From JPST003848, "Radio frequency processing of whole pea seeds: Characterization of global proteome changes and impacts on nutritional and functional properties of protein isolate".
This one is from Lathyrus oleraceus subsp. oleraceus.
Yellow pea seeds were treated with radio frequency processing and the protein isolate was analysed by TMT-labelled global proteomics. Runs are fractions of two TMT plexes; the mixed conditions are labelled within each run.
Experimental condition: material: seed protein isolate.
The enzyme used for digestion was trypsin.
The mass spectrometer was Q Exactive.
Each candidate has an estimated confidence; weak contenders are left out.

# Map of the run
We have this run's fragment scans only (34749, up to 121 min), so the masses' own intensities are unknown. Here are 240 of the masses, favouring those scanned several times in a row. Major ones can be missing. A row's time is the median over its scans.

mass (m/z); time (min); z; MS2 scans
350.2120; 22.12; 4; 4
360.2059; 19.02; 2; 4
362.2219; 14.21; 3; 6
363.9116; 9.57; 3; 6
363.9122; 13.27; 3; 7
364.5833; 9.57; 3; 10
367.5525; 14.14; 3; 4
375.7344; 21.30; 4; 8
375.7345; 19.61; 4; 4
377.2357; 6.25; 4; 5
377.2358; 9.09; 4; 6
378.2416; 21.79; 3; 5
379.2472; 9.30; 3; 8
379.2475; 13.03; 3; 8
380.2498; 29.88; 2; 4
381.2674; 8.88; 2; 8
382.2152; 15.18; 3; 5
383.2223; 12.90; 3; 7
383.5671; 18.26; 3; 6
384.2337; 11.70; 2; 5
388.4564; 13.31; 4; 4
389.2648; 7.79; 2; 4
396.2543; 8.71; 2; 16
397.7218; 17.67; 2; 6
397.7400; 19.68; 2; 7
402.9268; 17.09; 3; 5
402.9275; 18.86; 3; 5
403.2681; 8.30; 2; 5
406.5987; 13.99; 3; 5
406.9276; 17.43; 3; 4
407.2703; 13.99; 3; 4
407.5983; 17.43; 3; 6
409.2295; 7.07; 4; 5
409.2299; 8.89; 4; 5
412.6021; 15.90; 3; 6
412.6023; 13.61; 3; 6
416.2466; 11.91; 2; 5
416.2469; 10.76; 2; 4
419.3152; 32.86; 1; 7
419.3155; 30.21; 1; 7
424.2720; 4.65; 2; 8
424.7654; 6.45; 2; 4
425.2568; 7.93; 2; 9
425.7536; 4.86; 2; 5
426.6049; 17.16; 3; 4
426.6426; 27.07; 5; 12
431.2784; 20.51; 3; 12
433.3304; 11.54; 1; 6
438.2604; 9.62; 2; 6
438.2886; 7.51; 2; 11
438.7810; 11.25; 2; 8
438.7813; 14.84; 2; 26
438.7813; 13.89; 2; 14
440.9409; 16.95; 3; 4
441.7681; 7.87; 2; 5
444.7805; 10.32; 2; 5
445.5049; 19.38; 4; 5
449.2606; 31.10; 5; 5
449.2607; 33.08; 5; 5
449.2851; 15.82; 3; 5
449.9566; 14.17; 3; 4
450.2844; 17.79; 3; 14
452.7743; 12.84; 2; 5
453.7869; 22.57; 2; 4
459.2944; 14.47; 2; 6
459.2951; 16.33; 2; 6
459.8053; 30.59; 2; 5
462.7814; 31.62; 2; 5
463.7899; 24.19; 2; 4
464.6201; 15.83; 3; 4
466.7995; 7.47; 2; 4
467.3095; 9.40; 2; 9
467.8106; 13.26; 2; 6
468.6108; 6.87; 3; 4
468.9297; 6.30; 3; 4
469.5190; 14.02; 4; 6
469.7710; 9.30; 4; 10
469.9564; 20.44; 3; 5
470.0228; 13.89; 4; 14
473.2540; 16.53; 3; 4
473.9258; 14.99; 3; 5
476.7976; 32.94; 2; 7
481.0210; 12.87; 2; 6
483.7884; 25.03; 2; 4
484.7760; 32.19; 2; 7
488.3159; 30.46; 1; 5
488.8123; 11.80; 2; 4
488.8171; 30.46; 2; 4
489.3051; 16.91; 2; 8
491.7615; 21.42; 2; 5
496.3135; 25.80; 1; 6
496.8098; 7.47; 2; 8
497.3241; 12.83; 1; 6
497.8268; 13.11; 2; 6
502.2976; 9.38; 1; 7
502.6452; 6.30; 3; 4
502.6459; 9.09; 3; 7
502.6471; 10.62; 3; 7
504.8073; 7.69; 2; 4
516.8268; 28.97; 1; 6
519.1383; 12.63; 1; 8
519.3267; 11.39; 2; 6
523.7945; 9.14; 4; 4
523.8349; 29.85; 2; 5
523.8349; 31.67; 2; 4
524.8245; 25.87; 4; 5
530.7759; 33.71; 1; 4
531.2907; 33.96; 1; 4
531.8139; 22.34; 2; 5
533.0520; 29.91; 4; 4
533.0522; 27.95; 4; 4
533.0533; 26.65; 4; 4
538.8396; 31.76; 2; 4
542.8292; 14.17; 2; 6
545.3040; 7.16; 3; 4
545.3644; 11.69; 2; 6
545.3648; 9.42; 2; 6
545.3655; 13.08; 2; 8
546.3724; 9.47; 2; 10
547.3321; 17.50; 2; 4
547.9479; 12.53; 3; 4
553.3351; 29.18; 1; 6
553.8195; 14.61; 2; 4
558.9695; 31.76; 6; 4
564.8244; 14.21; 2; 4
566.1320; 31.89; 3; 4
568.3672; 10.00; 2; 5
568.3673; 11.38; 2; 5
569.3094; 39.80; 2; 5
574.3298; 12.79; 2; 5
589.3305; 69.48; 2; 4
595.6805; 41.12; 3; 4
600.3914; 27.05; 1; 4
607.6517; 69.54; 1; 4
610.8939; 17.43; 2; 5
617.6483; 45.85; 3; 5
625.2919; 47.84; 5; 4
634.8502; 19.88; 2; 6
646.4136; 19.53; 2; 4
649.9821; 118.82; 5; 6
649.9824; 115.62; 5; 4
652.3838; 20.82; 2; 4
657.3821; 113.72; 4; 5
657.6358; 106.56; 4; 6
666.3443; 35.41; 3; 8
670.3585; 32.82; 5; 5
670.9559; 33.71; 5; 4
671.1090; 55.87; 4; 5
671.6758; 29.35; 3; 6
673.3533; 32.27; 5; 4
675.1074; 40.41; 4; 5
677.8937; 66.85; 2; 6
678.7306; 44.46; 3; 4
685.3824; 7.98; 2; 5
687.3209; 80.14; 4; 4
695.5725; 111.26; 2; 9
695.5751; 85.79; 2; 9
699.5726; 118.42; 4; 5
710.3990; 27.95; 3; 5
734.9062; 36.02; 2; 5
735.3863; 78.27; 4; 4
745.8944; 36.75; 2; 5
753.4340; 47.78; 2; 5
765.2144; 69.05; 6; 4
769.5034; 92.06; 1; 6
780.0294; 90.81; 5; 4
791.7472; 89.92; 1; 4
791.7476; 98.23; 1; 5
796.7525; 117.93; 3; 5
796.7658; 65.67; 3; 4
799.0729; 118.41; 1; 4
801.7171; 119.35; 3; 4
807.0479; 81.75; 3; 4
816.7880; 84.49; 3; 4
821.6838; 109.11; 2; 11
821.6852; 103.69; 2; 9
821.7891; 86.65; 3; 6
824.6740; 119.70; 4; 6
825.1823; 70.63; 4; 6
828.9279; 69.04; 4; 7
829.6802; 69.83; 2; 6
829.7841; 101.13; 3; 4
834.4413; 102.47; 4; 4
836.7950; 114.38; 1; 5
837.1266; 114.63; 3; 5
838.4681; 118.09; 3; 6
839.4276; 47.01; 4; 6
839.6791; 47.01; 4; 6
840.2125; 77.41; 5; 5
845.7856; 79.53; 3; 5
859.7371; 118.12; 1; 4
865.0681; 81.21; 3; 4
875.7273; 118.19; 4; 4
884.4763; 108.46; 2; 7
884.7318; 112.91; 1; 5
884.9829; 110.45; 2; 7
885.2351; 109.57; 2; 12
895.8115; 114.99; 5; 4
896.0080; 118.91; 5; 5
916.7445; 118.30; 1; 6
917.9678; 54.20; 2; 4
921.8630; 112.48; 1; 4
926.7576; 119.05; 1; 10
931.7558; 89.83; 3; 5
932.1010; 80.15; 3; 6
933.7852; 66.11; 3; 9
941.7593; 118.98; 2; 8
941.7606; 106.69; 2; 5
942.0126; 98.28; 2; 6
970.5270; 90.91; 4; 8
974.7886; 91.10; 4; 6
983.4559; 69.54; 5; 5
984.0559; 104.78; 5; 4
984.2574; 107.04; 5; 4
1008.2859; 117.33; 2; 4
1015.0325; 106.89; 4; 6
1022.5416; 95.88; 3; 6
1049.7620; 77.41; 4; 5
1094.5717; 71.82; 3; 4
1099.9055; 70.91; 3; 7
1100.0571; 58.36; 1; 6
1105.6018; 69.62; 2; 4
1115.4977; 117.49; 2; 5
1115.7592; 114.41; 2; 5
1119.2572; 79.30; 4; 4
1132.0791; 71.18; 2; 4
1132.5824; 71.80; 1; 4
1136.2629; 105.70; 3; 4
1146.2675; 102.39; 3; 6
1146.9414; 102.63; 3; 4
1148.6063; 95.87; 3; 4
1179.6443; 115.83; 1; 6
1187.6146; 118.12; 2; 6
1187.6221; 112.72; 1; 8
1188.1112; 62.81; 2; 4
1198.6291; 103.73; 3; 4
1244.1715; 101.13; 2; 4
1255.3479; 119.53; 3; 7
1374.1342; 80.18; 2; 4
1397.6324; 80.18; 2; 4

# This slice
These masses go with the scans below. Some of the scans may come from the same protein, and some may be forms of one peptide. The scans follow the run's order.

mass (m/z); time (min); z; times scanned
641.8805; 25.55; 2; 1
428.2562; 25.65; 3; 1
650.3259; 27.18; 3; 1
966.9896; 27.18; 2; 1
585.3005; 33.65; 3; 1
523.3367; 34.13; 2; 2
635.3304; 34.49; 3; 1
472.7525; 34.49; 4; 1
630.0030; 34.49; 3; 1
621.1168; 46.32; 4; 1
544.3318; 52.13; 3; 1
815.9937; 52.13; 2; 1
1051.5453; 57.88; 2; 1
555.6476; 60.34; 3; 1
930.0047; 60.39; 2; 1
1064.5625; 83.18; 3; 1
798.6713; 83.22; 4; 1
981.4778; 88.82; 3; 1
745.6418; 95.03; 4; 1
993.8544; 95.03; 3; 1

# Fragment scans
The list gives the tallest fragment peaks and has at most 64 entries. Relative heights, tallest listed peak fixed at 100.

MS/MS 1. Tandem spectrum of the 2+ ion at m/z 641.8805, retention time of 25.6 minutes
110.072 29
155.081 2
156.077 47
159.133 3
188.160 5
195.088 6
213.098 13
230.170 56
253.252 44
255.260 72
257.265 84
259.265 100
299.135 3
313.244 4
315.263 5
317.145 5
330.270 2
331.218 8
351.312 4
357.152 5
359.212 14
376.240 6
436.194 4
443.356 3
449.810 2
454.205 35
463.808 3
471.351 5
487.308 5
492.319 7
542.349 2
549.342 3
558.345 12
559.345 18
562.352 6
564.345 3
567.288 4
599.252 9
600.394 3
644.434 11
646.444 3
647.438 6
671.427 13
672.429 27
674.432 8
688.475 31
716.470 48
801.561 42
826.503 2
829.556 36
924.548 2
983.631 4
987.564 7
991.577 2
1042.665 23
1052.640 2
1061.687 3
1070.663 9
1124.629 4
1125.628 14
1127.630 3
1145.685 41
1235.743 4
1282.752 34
Candidate: [TMT6plex]-EK[TMT6plex]LPGSGH
ID confidence: 0.99
Assigned peaks: 110.072 -> imm. H; 156.077 -> y1; 195.088 -> y2-H2O; 213.098 -> y2; 230.170 -> intact tag; 299.135 -> PGSG internal; 331.218 -> a1; 357.152 -> y4; 359.212 -> b1; 436.194 -> y5-H2O; 454.205 -> y5; 463.808 -> b4(2+); 492.319 -> b5(2+); 564.345 -> b7(2+); 567.288 -> y6; 688.475 -> a2; 716.470 -> b2; 801.561 -> a3; 829.556 -> b3; 924.548 -> y7; 983.631 -> b5; 1042.665 -> a6; 1070.663 -> b6; 1282.752 -> p

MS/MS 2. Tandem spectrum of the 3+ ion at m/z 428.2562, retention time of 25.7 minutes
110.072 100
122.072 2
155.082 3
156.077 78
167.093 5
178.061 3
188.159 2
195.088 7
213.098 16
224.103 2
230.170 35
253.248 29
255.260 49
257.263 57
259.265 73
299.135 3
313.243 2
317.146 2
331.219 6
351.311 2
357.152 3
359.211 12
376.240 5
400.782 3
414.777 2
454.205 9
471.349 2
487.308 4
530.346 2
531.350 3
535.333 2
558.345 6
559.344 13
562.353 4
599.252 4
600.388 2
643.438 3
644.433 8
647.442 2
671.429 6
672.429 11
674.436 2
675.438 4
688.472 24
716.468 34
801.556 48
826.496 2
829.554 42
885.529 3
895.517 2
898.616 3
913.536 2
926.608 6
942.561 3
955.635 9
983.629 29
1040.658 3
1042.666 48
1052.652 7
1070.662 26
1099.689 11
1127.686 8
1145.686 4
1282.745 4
The same neutral mass as scan 1, at another charge and at about the same time. The peaks in common include that scan's b2, b3, b5, b6, y1, y2, y4 and y5.
Candidate: [TMT6plex]-EK[TMT6plex]LPGSGH
ID confidence: 0.99
Assigned peaks: 110.072 -> imm. H; 155.082 -> PG internal; 156.077 -> y1; 195.088 -> y2-H2O; 213.098 -> y2; 230.170 -> intact tag; 299.135 -> PGSG internal; 331.219 -> a1; 357.152 -> y4; 359.211 -> b1; 454.205 -> y5; 471.349 -> K[TMT6plex]L internal; 688.472 -> a2; 716.468 -> b2; 801.556 -> a3; 829.554 -> b3; 898.616 -> a4; 926.608 -> b4; 955.635 -> a5; 983.629 -> b5; 1042.666 -> a6; 1052.652 -> b6-H2O; 1070.662 -> b6; 1099.689 -> a7; 1127.686 -> b7; 1282.745 -> p

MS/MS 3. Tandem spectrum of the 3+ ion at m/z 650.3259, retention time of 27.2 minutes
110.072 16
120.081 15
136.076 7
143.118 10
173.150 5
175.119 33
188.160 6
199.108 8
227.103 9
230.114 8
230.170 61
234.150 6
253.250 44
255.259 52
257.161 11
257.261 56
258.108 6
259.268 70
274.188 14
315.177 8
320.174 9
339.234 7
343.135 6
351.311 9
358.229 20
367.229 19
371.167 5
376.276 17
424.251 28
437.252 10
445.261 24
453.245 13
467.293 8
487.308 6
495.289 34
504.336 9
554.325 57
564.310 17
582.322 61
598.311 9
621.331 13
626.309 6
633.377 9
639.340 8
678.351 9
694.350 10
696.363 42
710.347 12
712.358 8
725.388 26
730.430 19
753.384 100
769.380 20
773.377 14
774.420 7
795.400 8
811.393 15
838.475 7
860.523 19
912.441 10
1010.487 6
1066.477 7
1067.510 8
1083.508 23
Candidate: unknown

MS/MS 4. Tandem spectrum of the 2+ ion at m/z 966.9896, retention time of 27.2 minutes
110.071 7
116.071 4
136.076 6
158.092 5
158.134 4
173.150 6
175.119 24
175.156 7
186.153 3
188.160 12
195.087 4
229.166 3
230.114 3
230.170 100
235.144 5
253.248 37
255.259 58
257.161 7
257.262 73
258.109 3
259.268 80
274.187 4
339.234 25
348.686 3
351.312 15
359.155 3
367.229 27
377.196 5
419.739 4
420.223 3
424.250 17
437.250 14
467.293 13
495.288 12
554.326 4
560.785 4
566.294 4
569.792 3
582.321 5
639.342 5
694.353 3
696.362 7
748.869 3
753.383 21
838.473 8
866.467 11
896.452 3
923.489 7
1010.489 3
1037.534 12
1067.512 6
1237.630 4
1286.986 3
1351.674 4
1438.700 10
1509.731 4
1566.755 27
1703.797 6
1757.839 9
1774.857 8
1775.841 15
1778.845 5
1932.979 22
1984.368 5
Candidate: [TMT6plex]-HGASGGGIGNTTQEYVR
ID confidence: 0.99
Assigned peaks: 110.071 -> imm. H; 136.076 -> imm. Y; 158.092 -> y1-NH3; 175.119 -> y1; 230.170 -> intact tag; 257.161 -> y2-NH3; 274.187 -> y2; 339.234 -> a1; 359.155 -> TQE internal; 367.229 -> b1; 420.223 -> y3-NH3; 424.250 -> b2; 437.250 -> y3; 467.293 -> a3; 495.288 -> b3; 554.326 -> a4; 560.785 -> b11-H2O(2+); 566.294 -> y4; 569.792 -> b11(2+); 582.321 -> b4; 639.342 -> b5; 694.353 -> y5; 696.362 -> b6; 748.869 -> b14(2+); 753.383 -> b7; 838.473 -> a8; 866.467 -> b8; 896.452 -> y7; 923.489 -> b9; 1010.489 -> y8; 1037.534 -> b10; 1067.512 -> y9; 1237.630 -> y11; 1351.674 -> y13; 1438.700 -> y14; 1509.731 -> y15; 1566.755 -> y16; 1932.979 -> p

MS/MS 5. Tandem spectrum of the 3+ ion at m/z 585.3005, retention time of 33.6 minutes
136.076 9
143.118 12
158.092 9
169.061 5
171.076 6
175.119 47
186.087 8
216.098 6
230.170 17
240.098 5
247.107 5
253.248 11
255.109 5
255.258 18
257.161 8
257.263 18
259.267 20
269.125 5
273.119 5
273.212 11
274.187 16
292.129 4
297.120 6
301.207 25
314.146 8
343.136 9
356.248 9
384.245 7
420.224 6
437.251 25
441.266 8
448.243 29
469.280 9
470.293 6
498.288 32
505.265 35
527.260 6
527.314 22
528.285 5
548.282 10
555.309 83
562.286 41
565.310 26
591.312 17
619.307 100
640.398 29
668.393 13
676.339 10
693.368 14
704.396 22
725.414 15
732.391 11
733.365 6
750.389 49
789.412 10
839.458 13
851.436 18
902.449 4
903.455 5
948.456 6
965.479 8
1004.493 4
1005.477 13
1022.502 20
Candidate: [TMT6plex]-AM[Oxidation]GGGIGNTGQQYVR
ID confidence: 0.99
Assigned peaks: 136.076 -> imm. Y; 158.092 -> y1-NH3; 175.119 -> y1; 186.087 -> GQ internal; 216.098 -> NT internal; 230.170 -> intact tag; 255.109 -> GNT-H2O internal; 257.161 -> y2-NH3; 273.119 -> GNT internal; 273.212 -> a1; 274.187 -> y2; 292.129 -> QY internal; 301.207 -> b1; 314.146 -> GQQ internal; 384.245 -> b2-CH4SO; 420.224 -> y3-NH3; 437.251 -> y3; 441.266 -> b3-CH4SO; 448.243 -> b2; 498.288 -> b4-CH4SO; 505.265 -> b3; 548.282 -> y4-NH3; 555.309 -> b5-CH4SO; 562.286 -> b4; 565.310 -> y4; 591.312 -> a5; 619.307 -> b5; 668.393 -> b6-CH4SO; 676.339 -> y5-NH3; 693.368 -> y5; 704.396 -> a6; 725.414 -> b7-CH4SO; 732.391 -> b6; 733.365 -> y6-NH3; 750.389 -> y6; 789.412 -> b7; 839.458 -> b8-CH4SO; 851.436 -> y7; 903.455 -> b8; 948.456 -> y8-NH3; 965.479 -> y8; 1005.477 -> y9-NH3; 1022.502 -> y9

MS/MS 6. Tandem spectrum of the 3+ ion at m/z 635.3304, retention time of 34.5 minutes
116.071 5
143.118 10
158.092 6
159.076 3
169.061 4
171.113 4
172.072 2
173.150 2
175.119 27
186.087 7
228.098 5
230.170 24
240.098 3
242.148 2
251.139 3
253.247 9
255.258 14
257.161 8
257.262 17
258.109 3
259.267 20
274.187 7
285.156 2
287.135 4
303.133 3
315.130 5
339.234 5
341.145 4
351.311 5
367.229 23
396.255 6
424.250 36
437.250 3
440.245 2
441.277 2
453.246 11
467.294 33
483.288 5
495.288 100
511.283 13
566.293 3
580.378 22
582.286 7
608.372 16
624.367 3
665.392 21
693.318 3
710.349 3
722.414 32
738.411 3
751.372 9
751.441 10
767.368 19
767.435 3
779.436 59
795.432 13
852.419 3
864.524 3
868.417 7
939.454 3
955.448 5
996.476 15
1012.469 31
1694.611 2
Candidate: no confident match

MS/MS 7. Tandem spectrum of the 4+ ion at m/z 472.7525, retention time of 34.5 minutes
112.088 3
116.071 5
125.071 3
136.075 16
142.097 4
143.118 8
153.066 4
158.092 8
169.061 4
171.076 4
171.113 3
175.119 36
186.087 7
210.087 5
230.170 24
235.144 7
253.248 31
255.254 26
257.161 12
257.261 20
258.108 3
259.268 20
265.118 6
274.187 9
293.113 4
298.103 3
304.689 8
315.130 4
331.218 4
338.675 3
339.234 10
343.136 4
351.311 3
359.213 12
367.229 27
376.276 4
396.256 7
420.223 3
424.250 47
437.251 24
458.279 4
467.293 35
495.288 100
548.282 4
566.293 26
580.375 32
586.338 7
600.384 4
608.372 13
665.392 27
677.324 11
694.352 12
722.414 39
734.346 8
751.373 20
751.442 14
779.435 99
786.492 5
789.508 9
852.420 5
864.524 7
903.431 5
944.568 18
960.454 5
Candidate: [TMT6plex]-HGAIGGGIGSTGQEYVR
ID confidence: 0.99
Assigned peaks: 112.088 -> imm. R-NH3; 136.075 -> imm. Y; 143.118 -> IG-CO internal; 158.092 -> y1-NH3; 171.113 -> IG internal; 175.119 -> y1; 186.087 -> GQ internal; 230.170 -> intact tag; 257.161 -> y2-NH3; 258.108 -> QE internal; 265.118 -> EY-CO internal; 274.187 -> y2; 293.113 -> EY internal; 304.689 -> b4(2+); 315.130 -> GQE internal; 338.675 -> y5-H2O(2+); 339.234 -> a1; 367.229 -> b1; 396.256 -> a2; 420.223 -> y3-NH3; 424.250 -> b2; 437.251 -> y3; 467.293 -> a3; 495.288 -> b3; 548.282 -> y4-H2O; 566.293 -> y4; 580.375 -> a4; 608.372 -> b4; 665.392 -> b5; 677.324 -> y5-NH3; 694.352 -> y5; 722.414 -> b6; 734.346 -> y6-NH3; 751.373 -> y6; 751.442 -> a7; 779.435 -> b7; 852.420 -> y7

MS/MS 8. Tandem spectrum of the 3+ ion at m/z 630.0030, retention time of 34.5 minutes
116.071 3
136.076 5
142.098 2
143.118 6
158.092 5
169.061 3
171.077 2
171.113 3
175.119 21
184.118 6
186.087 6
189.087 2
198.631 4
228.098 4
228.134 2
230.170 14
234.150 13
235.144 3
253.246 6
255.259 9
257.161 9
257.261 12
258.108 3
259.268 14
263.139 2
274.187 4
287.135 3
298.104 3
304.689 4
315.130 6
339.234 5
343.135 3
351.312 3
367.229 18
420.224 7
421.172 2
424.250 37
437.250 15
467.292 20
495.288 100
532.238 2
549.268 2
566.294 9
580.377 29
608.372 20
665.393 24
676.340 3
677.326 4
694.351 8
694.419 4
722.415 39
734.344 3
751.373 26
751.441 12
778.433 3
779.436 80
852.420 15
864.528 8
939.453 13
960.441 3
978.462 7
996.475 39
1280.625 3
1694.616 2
The same neutral mass as scan 7, in a different charge state and at about the same time. Shared peaks include scan 7's b7, y1, y2, y3, y4, y5, y6 and y7.
Candidate: [TMT6plex]-HGAIGGGIGSTGQEYVR
ID confidence: 0.99
Assigned peaks: 136.076 -> imm. Y; 143.118 -> IG-CO internal; 158.092 -> y1-NH3; 171.077 -> ST-H2O internal; 171.113 -> IG internal; 175.119 -> y1; 184.118 -> b1(2+); 186.087 -> GQ internal; 189.087 -> ST internal; 228.134 -> IGG internal; 230.170 -> intact tag; 235.144 -> YV-CO internal; 257.161 -> y2-NH3; 258.108 -> QE internal; 263.139 -> YV internal; 274.187 -> y2; 287.135 -> TGQ internal; 304.689 -> b4(2+); 315.130 -> GQE internal; 339.234 -> a1; 367.229 -> b1; 420.224 -> y3-NH3; 421.172 -> QEY internal; 424.250 -> b2; 437.250 -> y3; 467.292 -> a3; 495.288 -> b3; 549.268 -> y4-NH3; 566.294 -> y4; 580.377 -> a4; 608.372 -> b4; 665.393 -> b5; 676.340 -> y5-H2O; 677.326 -> y5-NH3; 694.351 -> y5; 694.419 -> a6; 722.415 -> b6; 734.344 -> y6-NH3; 751.373 -> y6; 751.441 -> a7; 779.436 -> b7; 852.420 -> y7; 939.453 -> y8; 978.462 -> y9-H2O; 996.475 -> y9; 1280.625 -> y13

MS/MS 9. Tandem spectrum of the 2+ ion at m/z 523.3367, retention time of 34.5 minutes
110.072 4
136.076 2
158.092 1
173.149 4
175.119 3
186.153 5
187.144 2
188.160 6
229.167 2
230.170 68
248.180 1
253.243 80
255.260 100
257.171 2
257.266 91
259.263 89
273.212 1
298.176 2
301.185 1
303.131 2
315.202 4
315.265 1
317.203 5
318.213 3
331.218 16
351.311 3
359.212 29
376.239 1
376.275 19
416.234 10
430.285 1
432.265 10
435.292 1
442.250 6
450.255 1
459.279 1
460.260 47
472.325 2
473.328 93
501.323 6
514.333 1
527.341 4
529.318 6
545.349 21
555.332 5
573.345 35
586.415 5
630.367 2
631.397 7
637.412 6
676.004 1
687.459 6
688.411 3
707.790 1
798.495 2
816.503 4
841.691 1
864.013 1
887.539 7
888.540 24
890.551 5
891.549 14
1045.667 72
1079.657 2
Candidate: no peptide assigned

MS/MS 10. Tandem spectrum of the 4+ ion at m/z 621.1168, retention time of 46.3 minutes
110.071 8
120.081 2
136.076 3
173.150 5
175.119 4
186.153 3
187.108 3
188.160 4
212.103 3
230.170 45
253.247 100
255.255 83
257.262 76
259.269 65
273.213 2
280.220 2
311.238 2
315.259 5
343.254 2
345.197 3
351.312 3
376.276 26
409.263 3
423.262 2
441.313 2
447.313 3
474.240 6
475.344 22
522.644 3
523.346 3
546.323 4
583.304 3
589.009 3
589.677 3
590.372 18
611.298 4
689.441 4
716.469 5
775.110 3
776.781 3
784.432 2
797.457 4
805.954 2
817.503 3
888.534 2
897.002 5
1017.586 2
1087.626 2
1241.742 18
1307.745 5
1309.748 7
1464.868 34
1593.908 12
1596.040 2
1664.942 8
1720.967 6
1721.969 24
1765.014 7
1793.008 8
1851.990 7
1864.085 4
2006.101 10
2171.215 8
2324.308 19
Candidate: [TMT6plex]-K[TMT6plex]EEFK[TMT6plex]DEAGAVDVK[TMT6plex]
ID confidence: 0.99
Assigned peaks: 120.081 -> imm. F; 230.170 -> intact tag; 376.276 -> y1; 423.262 -> b3(2+); 475.344 -> y2; 546.323 -> y11(3+); 590.372 -> y3; 689.441 -> y4; 716.469 -> b2; 797.457 -> b7(2+); 817.503 -> y6; 888.534 -> y7; 897.002 -> b10(2+); 1017.586 -> y8; 1464.868 -> b6; 1593.908 -> b7; 1664.942 -> b8; 1721.969 -> b9; 1765.014 -> a10; 1793.008 -> b10

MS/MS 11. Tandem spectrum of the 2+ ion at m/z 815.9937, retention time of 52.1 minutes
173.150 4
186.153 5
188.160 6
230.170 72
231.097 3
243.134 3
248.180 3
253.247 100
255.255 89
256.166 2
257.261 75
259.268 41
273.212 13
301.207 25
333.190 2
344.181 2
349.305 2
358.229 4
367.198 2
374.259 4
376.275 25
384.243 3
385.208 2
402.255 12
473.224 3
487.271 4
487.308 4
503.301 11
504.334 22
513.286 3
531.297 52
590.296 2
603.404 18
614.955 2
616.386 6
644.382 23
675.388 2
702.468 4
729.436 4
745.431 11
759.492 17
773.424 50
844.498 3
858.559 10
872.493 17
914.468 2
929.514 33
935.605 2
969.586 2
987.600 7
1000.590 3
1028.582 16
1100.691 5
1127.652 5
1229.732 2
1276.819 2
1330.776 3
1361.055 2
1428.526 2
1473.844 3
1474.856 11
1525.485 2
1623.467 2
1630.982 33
Candidate: [TMT6plex]-ATEIEVGVVQK[TMT6plex]
ID confidence: 0.99
Assigned peaks: 230.170 -> intact tag; 231.097 -> TE internal; 243.134 -> EI internal; 256.166 -> VGV internal; 273.212 -> a1; 301.207 -> b1; 344.181 -> TEI internal; 374.259 -> a2; 376.275 -> y1; 384.243 -> b2-H2O; 385.208 -> EVGV internal; 402.255 -> b2; 473.224 -> TEIE internal; 487.308 -> y2-NH3; 503.301 -> a3; 504.334 -> y2; 513.286 -> b3-H2O; 531.297 -> b3; 603.404 -> y3; 616.386 -> a4; 644.382 -> b4; 702.468 -> y4; 745.431 -> a5; 759.492 -> y5; 773.424 -> b5; 844.498 -> a6; 858.559 -> y6; 872.493 -> b6; 929.514 -> b7; 969.586 -> y7-H2O; 987.600 -> y7; 1000.590 -> a8; 1028.582 -> b8; 1100.691 -> y8; 1127.652 -> b9; 1229.732 -> y9; 1330.776 -> y10; 1630.982 -> p

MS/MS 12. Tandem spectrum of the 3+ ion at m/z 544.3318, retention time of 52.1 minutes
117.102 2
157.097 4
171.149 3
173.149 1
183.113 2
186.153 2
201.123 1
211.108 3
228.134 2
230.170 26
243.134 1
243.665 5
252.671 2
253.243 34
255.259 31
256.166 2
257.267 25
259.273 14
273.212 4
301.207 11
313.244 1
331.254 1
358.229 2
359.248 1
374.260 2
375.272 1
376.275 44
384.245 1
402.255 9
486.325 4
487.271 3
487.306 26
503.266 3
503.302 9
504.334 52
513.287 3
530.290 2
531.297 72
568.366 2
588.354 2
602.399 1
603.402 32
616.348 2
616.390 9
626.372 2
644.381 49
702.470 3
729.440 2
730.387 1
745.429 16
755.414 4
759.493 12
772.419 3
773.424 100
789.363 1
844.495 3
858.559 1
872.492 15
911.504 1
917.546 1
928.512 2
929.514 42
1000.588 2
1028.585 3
Same neutral mass as scan 11, at another charge and at about the same time. Shared peaks include that scan's b7, b8, y1, y2, y3, y4, y5 and y6.
Candidate: [TMT6plex]-ATEIEVGVVQK[TMT6plex]
ID confidence: 0.99
Assigned peaks: 157.097 -> VG internal; 228.134 -> VQ internal; 230.170 -> intact tag; 243.134 -> EI internal; 252.671 -> y2(2+); 256.166 -> VGV internal; 273.212 -> a1; 301.207 -> b1; 359.248 -> y1-NH3; 374.260 -> a2; 376.275 -> y1; 384.245 -> b2-H2O; 402.255 -> b2; 486.325 -> y2-H2O; 487.306 -> y2-NH3; 503.302 -> a3; 504.334 -> y2; 513.287 -> b3-H2O; 531.297 -> b3; 603.402 -> y3; 616.390 -> a4; 626.372 -> b4-H2O; 644.381 -> b4; 702.470 -> y4; 745.429 -> a5; 755.414 -> b5-H2O; 759.493 -> y5; 773.424 -> b5; 844.495 -> a6; 858.559 -> y6; 872.492 -> b6; 911.504 -> b7-H2O; 929.514 -> b7; 1000.588 -> a8; 1028.585 -> b8

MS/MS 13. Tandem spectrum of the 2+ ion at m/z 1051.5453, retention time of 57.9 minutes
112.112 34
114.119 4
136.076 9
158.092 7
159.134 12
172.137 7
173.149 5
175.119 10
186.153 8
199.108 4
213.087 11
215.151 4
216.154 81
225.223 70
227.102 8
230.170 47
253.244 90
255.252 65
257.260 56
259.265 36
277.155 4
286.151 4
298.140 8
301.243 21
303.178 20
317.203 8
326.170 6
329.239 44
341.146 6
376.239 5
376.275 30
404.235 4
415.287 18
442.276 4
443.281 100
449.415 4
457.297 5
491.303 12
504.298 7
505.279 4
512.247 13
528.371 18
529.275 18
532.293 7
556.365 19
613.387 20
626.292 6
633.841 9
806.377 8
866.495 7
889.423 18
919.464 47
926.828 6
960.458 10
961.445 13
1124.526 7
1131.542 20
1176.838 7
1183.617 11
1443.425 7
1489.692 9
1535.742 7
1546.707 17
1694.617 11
Candidate: [TMT6plex]-LNVGPSSSPDIYNPEAGR
ID confidence: 0.75
Assigned peaks: 136.076 -> imm. Y; 158.092 -> y1-NH3; 175.119 -> y1; 230.170 -> intact tag; 286.151 -> y3-NH3; 298.140 -> PEA internal; 303.178 -> y3; 326.170 -> PDI internal; 341.146 -> NPE internal; 457.297 -> b2; 512.247 -> y5-NH3; 528.371 -> a3; 529.275 -> y5; 556.365 -> b3; 613.387 -> b4; 626.292 -> y6-NH3; 806.377 -> y7; 866.495 -> b7-H2O; 919.464 -> y8; 1131.542 -> y10; 1183.617 -> b10; 1489.692 -> y14; 1546.707 -> y15

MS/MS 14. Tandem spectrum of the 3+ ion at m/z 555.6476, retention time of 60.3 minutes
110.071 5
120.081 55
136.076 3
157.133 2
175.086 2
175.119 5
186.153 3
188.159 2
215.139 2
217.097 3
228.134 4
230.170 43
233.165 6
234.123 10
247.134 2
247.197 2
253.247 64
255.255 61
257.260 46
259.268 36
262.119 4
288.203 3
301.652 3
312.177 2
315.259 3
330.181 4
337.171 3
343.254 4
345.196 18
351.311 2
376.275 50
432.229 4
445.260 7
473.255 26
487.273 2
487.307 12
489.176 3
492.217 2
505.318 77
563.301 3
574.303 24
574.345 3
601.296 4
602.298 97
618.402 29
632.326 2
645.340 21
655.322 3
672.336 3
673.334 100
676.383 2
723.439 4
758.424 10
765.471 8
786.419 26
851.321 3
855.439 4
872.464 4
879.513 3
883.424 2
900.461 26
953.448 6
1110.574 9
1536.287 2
Candidate: [TMT6plex]-DQEAINFLEK[TMT6plex]
ID confidence: 0.99
Assigned peaks: 120.081 -> imm. F; 228.134 -> IN internal; 230.170 -> intact tag; 234.123 -> NF-CO internal; 262.119 -> NF internal; 345.196 -> b1; 376.275 -> y1; 445.260 -> a2; 473.255 -> b2; 487.307 -> y2-H2O; 505.318 -> y2; 574.303 -> a3; 602.298 -> b3; 618.402 -> y3; 645.340 -> a4; 655.322 -> b4-H2O; 673.334 -> b4; 758.424 -> a5; 765.471 -> y4; 786.419 -> b5; 872.464 -> a6; 879.513 -> y5; 900.461 -> b6

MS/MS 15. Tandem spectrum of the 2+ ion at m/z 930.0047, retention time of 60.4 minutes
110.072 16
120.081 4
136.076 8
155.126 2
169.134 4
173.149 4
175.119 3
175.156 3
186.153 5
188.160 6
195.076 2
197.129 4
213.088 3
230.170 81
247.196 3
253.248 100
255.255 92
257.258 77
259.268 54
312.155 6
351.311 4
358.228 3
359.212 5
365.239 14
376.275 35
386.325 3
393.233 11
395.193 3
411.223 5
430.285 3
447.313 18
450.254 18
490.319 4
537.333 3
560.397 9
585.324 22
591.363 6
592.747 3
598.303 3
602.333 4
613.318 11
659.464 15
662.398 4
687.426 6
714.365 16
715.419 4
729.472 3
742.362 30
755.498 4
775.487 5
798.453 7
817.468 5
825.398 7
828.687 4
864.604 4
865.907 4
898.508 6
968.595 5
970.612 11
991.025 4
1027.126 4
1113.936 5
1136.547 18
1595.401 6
Candidate: [TMT6plex]-YGYEM[Oxidation]PVDVLAK[TMT6plex]
ID confidence: 0.99
Assigned peaks: 136.076 -> imm. Y; 230.170 -> intact tag; 312.155 -> PVD internal; 365.239 -> a1; 376.275 -> y1; 393.233 -> b1; 411.223 -> PVDV internal; 430.285 -> y2-NH3; 447.313 -> y2; 450.254 -> b2; 560.397 -> y3; 585.324 -> a3; 613.318 -> b3; 659.464 -> y4; 714.365 -> a4; 742.362 -> b4; 825.398 -> b5-CH4SO; 970.612 -> y7; 1136.547 -> b8-CH4SO

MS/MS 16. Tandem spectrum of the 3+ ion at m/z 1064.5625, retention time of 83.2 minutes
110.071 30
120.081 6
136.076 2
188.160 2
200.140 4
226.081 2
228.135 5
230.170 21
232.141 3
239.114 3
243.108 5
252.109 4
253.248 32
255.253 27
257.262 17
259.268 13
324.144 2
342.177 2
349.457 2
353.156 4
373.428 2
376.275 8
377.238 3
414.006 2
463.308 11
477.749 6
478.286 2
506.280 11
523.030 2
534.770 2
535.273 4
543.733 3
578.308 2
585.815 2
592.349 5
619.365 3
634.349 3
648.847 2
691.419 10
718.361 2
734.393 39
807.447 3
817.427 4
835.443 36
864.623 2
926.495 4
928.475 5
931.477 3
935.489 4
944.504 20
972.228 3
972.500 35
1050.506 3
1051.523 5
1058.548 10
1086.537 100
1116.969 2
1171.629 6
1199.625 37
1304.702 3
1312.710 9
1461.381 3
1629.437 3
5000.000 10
Candidate: [TMT6plex]-FEIDTHNIIINQVIFDDEDVESK[TMT6plex]
ID confidence: 0.90
Assigned peaks: 110.071 -> imm. H; 120.081 -> imm. F; 200.140 -> NI-CO internal; 228.135 -> NI internal; 230.170 -> intact tag; 239.114 -> TH internal; 243.108 -> NQ internal; 252.109 -> HN internal; 342.177 -> NQV internal; 353.156 -> THN internal; 376.275 -> y1; 377.238 -> b1; 463.308 -> y2; 477.749 -> b6-H2O(2+); 478.286 -> a2; 506.280 -> b2; 534.770 -> b7-H2O(2+); 592.349 -> y3; 619.365 -> b3; 691.419 -> y4; 734.393 -> b4; 807.447 -> a5; 817.427 -> b5-H2O; 835.443 -> b5; 931.477 -> y14-H2O(2+); 935.489 -> y6; 944.504 -> a6; 972.500 -> b6; 1050.506 -> y7; 1058.548 -> p-H2O(3+); 1086.537 -> b7; 1171.629 -> a8; 1199.625 -> b8; 1312.710 -> b9

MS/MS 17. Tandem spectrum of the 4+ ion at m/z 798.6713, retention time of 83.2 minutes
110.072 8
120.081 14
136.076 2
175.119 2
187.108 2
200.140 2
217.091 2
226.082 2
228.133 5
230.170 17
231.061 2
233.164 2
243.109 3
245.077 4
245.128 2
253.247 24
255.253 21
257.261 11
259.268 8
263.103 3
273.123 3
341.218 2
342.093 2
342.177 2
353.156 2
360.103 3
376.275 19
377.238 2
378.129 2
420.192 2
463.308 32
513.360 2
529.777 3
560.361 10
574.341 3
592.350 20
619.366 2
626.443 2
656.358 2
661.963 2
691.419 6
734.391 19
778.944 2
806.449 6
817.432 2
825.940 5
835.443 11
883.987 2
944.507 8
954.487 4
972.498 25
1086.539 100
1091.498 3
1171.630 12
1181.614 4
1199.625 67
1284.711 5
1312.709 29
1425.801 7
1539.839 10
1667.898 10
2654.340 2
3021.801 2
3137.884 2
Same neutral mass as scan 16, at another charge and at about the same time. Recurring here: that scan's b6, b7, b8, b9, y1, y2, y3 and y4.
Candidate: [TMT6plex]-FEIDTHNIIINQVIFDDEDVESK[TMT6plex]
ID confidence: 0.99
Assigned peaks: 110.072 -> imm. H; 120.081 -> imm. F; 200.140 -> NI-CO internal; 228.133 -> NI internal; 230.170 -> intact tag; 231.061 -> DD internal; 243.109 -> NQ internal; 245.077 -> DE internal; 263.103 -> FD internal; 341.218 -> NII internal; 342.093 -> DDE-H2O internal; 342.177 -> NQV internal; 353.156 -> THN internal; 360.103 -> DDE internal; 376.275 -> y1; 377.238 -> b1; 378.129 -> FDD internal; 463.308 -> y2; 574.341 -> y3-H2O; 592.350 -> y3; 619.366 -> b3; 691.419 -> y4; 734.391 -> b4; 806.449 -> y5; 817.432 -> b5-H2O; 825.940 -> b12-NH3(2+); 835.443 -> b5; 883.987 -> b13(2+); 944.507 -> a6; 954.487 -> b6-H2O; 972.498 -> b6; 1086.539 -> b7; 1171.630 -> a8; 1181.614 -> b8-H2O; 1199.625 -> b8; 1284.711 -> a9; 1312.709 -> b9; 1425.801 -> b10; 1539.839 -> b11; 1667.898 -> b12

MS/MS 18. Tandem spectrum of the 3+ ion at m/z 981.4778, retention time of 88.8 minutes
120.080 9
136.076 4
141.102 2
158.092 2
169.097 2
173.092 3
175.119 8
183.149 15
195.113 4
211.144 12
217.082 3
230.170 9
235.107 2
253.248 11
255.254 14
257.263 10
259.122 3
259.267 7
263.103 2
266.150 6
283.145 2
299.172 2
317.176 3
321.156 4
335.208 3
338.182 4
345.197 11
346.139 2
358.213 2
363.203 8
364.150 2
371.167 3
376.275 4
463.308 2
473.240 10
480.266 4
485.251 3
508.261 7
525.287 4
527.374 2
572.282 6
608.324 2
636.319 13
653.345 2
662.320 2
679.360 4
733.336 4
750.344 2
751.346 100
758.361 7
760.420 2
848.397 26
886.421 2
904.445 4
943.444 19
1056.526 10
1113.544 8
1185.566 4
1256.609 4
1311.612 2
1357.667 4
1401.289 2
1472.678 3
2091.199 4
Candidate: [TMT6plex]-DYQDPPPAPLFDTAELGQWSFYR
ID confidence: 0.99
Assigned peaks: 120.080 -> imm. F; 136.076 -> imm. Y; 141.102 -> PA-CO internal; 158.092 -> y1-NH3; 169.097 -> PA internal; 173.092 -> TA internal; 175.119 -> y1; 183.149 -> PL-CO internal; 195.113 -> PP internal; 211.144 -> PL internal; 217.082 -> DT internal; 230.170 -> intact tag; 235.107 -> SF internal; 263.103 -> FD internal; 266.150 -> PPA internal; 299.172 -> LGQ internal; 321.156 -> y2-NH3; 338.182 -> y2; 345.197 -> b1; 346.139 -> FDT-H2O internal; 358.213 -> PLF internal; 363.203 -> PPPA internal; 364.150 -> FDT internal; 473.240 -> PLFD internal; 480.266 -> a2; 485.251 -> y3; 508.261 -> b2; 572.282 -> y4; 608.324 -> a3; 636.319 -> b3; 733.336 -> b4-H2O; 751.346 -> b4; 758.361 -> y5; 848.397 -> b5; 886.421 -> y6; 943.444 -> y7; 1056.526 -> y8; 1113.544 -> b8; 1185.566 -> y9; 1256.609 -> y10; 1472.678 -> y12

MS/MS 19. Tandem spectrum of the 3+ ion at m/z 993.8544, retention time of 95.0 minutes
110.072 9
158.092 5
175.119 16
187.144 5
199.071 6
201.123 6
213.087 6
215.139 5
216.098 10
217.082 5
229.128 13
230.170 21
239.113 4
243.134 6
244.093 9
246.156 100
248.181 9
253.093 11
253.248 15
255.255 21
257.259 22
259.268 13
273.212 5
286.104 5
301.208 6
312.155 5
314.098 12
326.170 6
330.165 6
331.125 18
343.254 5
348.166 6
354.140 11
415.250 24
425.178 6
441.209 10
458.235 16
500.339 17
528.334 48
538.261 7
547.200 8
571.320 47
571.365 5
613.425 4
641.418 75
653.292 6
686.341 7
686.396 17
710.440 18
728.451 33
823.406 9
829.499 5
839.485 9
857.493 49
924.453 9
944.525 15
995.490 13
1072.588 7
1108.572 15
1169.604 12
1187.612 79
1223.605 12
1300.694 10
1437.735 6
Candidate: [TMT6plex]-ANLLSESQDILETIDLATHDIPDAR
ID confidence: 0.99
Assigned peaks: 110.072 -> imm. H; 158.092 -> y1-NH3; 175.119 -> y1; 187.144 -> TI-CO internal; 199.071 -> SE-H2O internal; 201.123 -> LS internal; 213.087 -> PD internal; 215.139 -> TI internal; 216.098 -> SQ internal; 217.082 -> SE internal; 229.128 -> y2-NH3; 230.170 -> intact tag; 239.113 -> TH internal; 243.134 -> LE internal; 244.093 -> QD internal; 246.156 -> y2; 253.093 -> HD internal; 273.212 -> a1; 301.208 -> b1; 312.155 -> LSE-H2O internal; 326.170 -> DIP internal; 330.165 -> LSE internal; 331.125 -> SQD internal; 354.140 -> THD internal; 415.250 -> b2; 425.178 -> ATHD internal; 441.209 -> y4-NH3; 458.235 -> y4; 500.339 -> a3; 528.334 -> b3; 571.320 -> y5; 613.425 -> a4; 641.418 -> b4; 686.341 -> y6; 710.440 -> b5-H2O; 728.451 -> b5; 823.406 -> y7; 829.499 -> a6; 839.485 -> b6-H2O; 857.493 -> b6; 924.453 -> y8; 944.525 -> b7; 995.490 -> y9; 1072.588 -> b8; 1108.572 -> y10; 1169.604 -> b9-H2O; 1187.612 -> b9; 1223.605 -> y11; 1300.694 -> b10; 1437.735 -> y13

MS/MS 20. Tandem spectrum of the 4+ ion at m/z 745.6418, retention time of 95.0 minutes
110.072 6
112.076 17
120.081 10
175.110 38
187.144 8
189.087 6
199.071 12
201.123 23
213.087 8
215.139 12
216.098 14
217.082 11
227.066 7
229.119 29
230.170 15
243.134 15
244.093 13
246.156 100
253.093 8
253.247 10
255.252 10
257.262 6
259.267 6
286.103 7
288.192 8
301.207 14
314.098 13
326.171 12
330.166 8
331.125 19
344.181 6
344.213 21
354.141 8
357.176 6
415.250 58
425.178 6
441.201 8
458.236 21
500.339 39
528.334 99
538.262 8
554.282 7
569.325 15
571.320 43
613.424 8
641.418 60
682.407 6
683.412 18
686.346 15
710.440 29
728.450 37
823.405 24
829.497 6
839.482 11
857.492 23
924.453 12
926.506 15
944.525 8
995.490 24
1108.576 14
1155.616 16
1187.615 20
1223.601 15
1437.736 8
The same neutral mass as scan 19, in a different charge state and at about the same time. The peaks in common include scan 19's y5, y6, y7, y8, y9, y10, y11 and y13.
Candidate: [TMT6plex]-ANLLSESQDILETIDLATHDIPDAR
ID confidence: 0.99
Assigned peaks: 110.072 -> imm. H; 187.144 -> TI-CO internal; 189.087 -> SE-CO internal; 199.071 -> SE-H2O internal; 201.123 -> LS internal; 213.087 -> PD internal; 215.139 -> TI internal; 216.098 -> SQ internal; 217.082 -> SE internal; 229.119 -> DI internal; 230.170 -> intact tag; 243.134 -> LE internal; 244.093 -> QD internal; 246.156 -> y2; 253.093 -> HD internal; 301.207 -> b1; 326.171 -> DIP internal; 330.166 -> LSE internal; 331.125 -> SQD internal; 344.181 -> LET internal; 354.141 -> THD internal; 357.176 -> QDI internal; 415.250 -> b2; 425.178 -> ATHD internal; 441.201 -> DIPD internal; 458.236 -> y4; 500.339 -> a3; 528.334 -> b3; 571.320 -> y5; 613.424 -> a4; 641.418 -> b4; 686.346 -> y6; 710.440 -> b5-H2O; 728.450 -> b5; 823.405 -> y7; 829.497 -> a6; 839.482 -> b6-H2O; 857.492 -> b6; 924.453 -> y8; 926.506 -> b7-H2O; 944.525 -> b7; 995.490 -> y9; 1108.576 -> y10; 1187.615 -> b9; 1223.601 -> y11; 1437.736 -> y13

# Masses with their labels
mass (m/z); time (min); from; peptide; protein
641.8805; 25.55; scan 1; [TMT6plex]-EK[TMT6plex]LPGSGH; Dehydrin (A0A9D4YMF5)
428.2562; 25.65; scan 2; [TMT6plex]-EK[TMT6plex]LPGSGH; Dehydrin (A0A9D4YMF5)
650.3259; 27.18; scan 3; unknown; -
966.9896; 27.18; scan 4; [TMT6plex]-HGASGGGIGNTTQEYVR; Dehydrin (A0A9D4YMF5)
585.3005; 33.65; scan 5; [TMT6plex]-AM[Oxidation]GGGIGNTGQQYVR; Dehydrin (A0A9D4YMF5)
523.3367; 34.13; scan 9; unknown; -
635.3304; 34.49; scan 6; unknown; -
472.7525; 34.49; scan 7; [TMT6plex]-HGAIGGGIGSTGQEYVR; Dehydrin (A0A9D4YMF5)
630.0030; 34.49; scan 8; [TMT6plex]-HGAIGGGIGSTGQEYVR; Dehydrin (A0A9D4YMF5)
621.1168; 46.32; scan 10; [TMT6plex]-K[TMT6plex]EEFK[TMT6plex]DEAGAVDVK[TMT6plex]; ATP synthase 24 kDa subunit, mitochondrial (A0A9D4VI41)
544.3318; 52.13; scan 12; [TMT6plex]-ATEIEVGVVQK[TMT6plex]; Proteasome subunit alpha type (A0A9D5BKT1)
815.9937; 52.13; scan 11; [TMT6plex]-ATEIEVGVVQK[TMT6plex]; Proteasome subunit alpha type (A0A9D5BKT1)
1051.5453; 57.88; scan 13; [TMT6plex]-LNVGPSSSPDIYNPEAGR (uncertain); -
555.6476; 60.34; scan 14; [TMT6plex]-DQEAINFLEK[TMT6plex]; Proteasome subunit alpha type (A0A9D5BKT1)
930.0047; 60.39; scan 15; [TMT6plex]-YGYEM[Oxidation]PVDVLAK[TMT6plex]; Proteasome subunit alpha type (A0A9D5BKT1)
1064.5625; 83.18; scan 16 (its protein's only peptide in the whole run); [TMT6plex]-FEIDTHNIIINQVIFDDEDVESK[TMT6plex]; ArsA/GET3 Anion-transporting ATPase-like domain-containing protein (A0A9D4XJF3) (rests on one peptide)
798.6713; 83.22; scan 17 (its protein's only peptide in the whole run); [TMT6plex]-FEIDTHNIIINQVIFDDEDVESK[TMT6plex]; ArsA/GET3 Anion-transporting ATPase-like domain-containing protein (A0A9D4XJF3) (rests on one peptide)
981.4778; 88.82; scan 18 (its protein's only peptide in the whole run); [TMT6plex]-DYQDPPPAPLFDTAELGQWSFYR; Aquaporin PIP2-1 (A0A9D4XTM5) (rests on one peptide)
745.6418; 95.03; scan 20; [TMT6plex]-ANLLSESQDILETIDLATHDIPDAR; ATP synthase 24 kDa subunit, mitochondrial (A0A9D4VI41)
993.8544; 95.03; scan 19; [TMT6plex]-ANLLSESQDILETIDLATHDIPDAR; ATP synthase 24 kDa subunit, mitochondrial (A0A9D4VI41)

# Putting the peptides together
- Scans 1, 2, 4, 5, 7 and 8: 4 peptides of Dehydrin (KIW84_011009, A0A9D4YMF5). These scans cover residues 216-232, 243-257, 266-282 and 317-324 of its 324 residues.
- Scans 10, 19 and 20: 2 peptides of ATP synthase 24 kDa subunit, mitochondrial (KIW84_071369, A0A9D4VI41). These scans cover residues 181-205 and 307-320 of its 328 residues.
- Scans 11, 12, 14 and 15: 3 peptides of Proteasome subunit alpha type (KIW84_013565, A0A9D5BKT1). These scans cover residues 105-116, 172-181 and 212-222 of its 246 residues.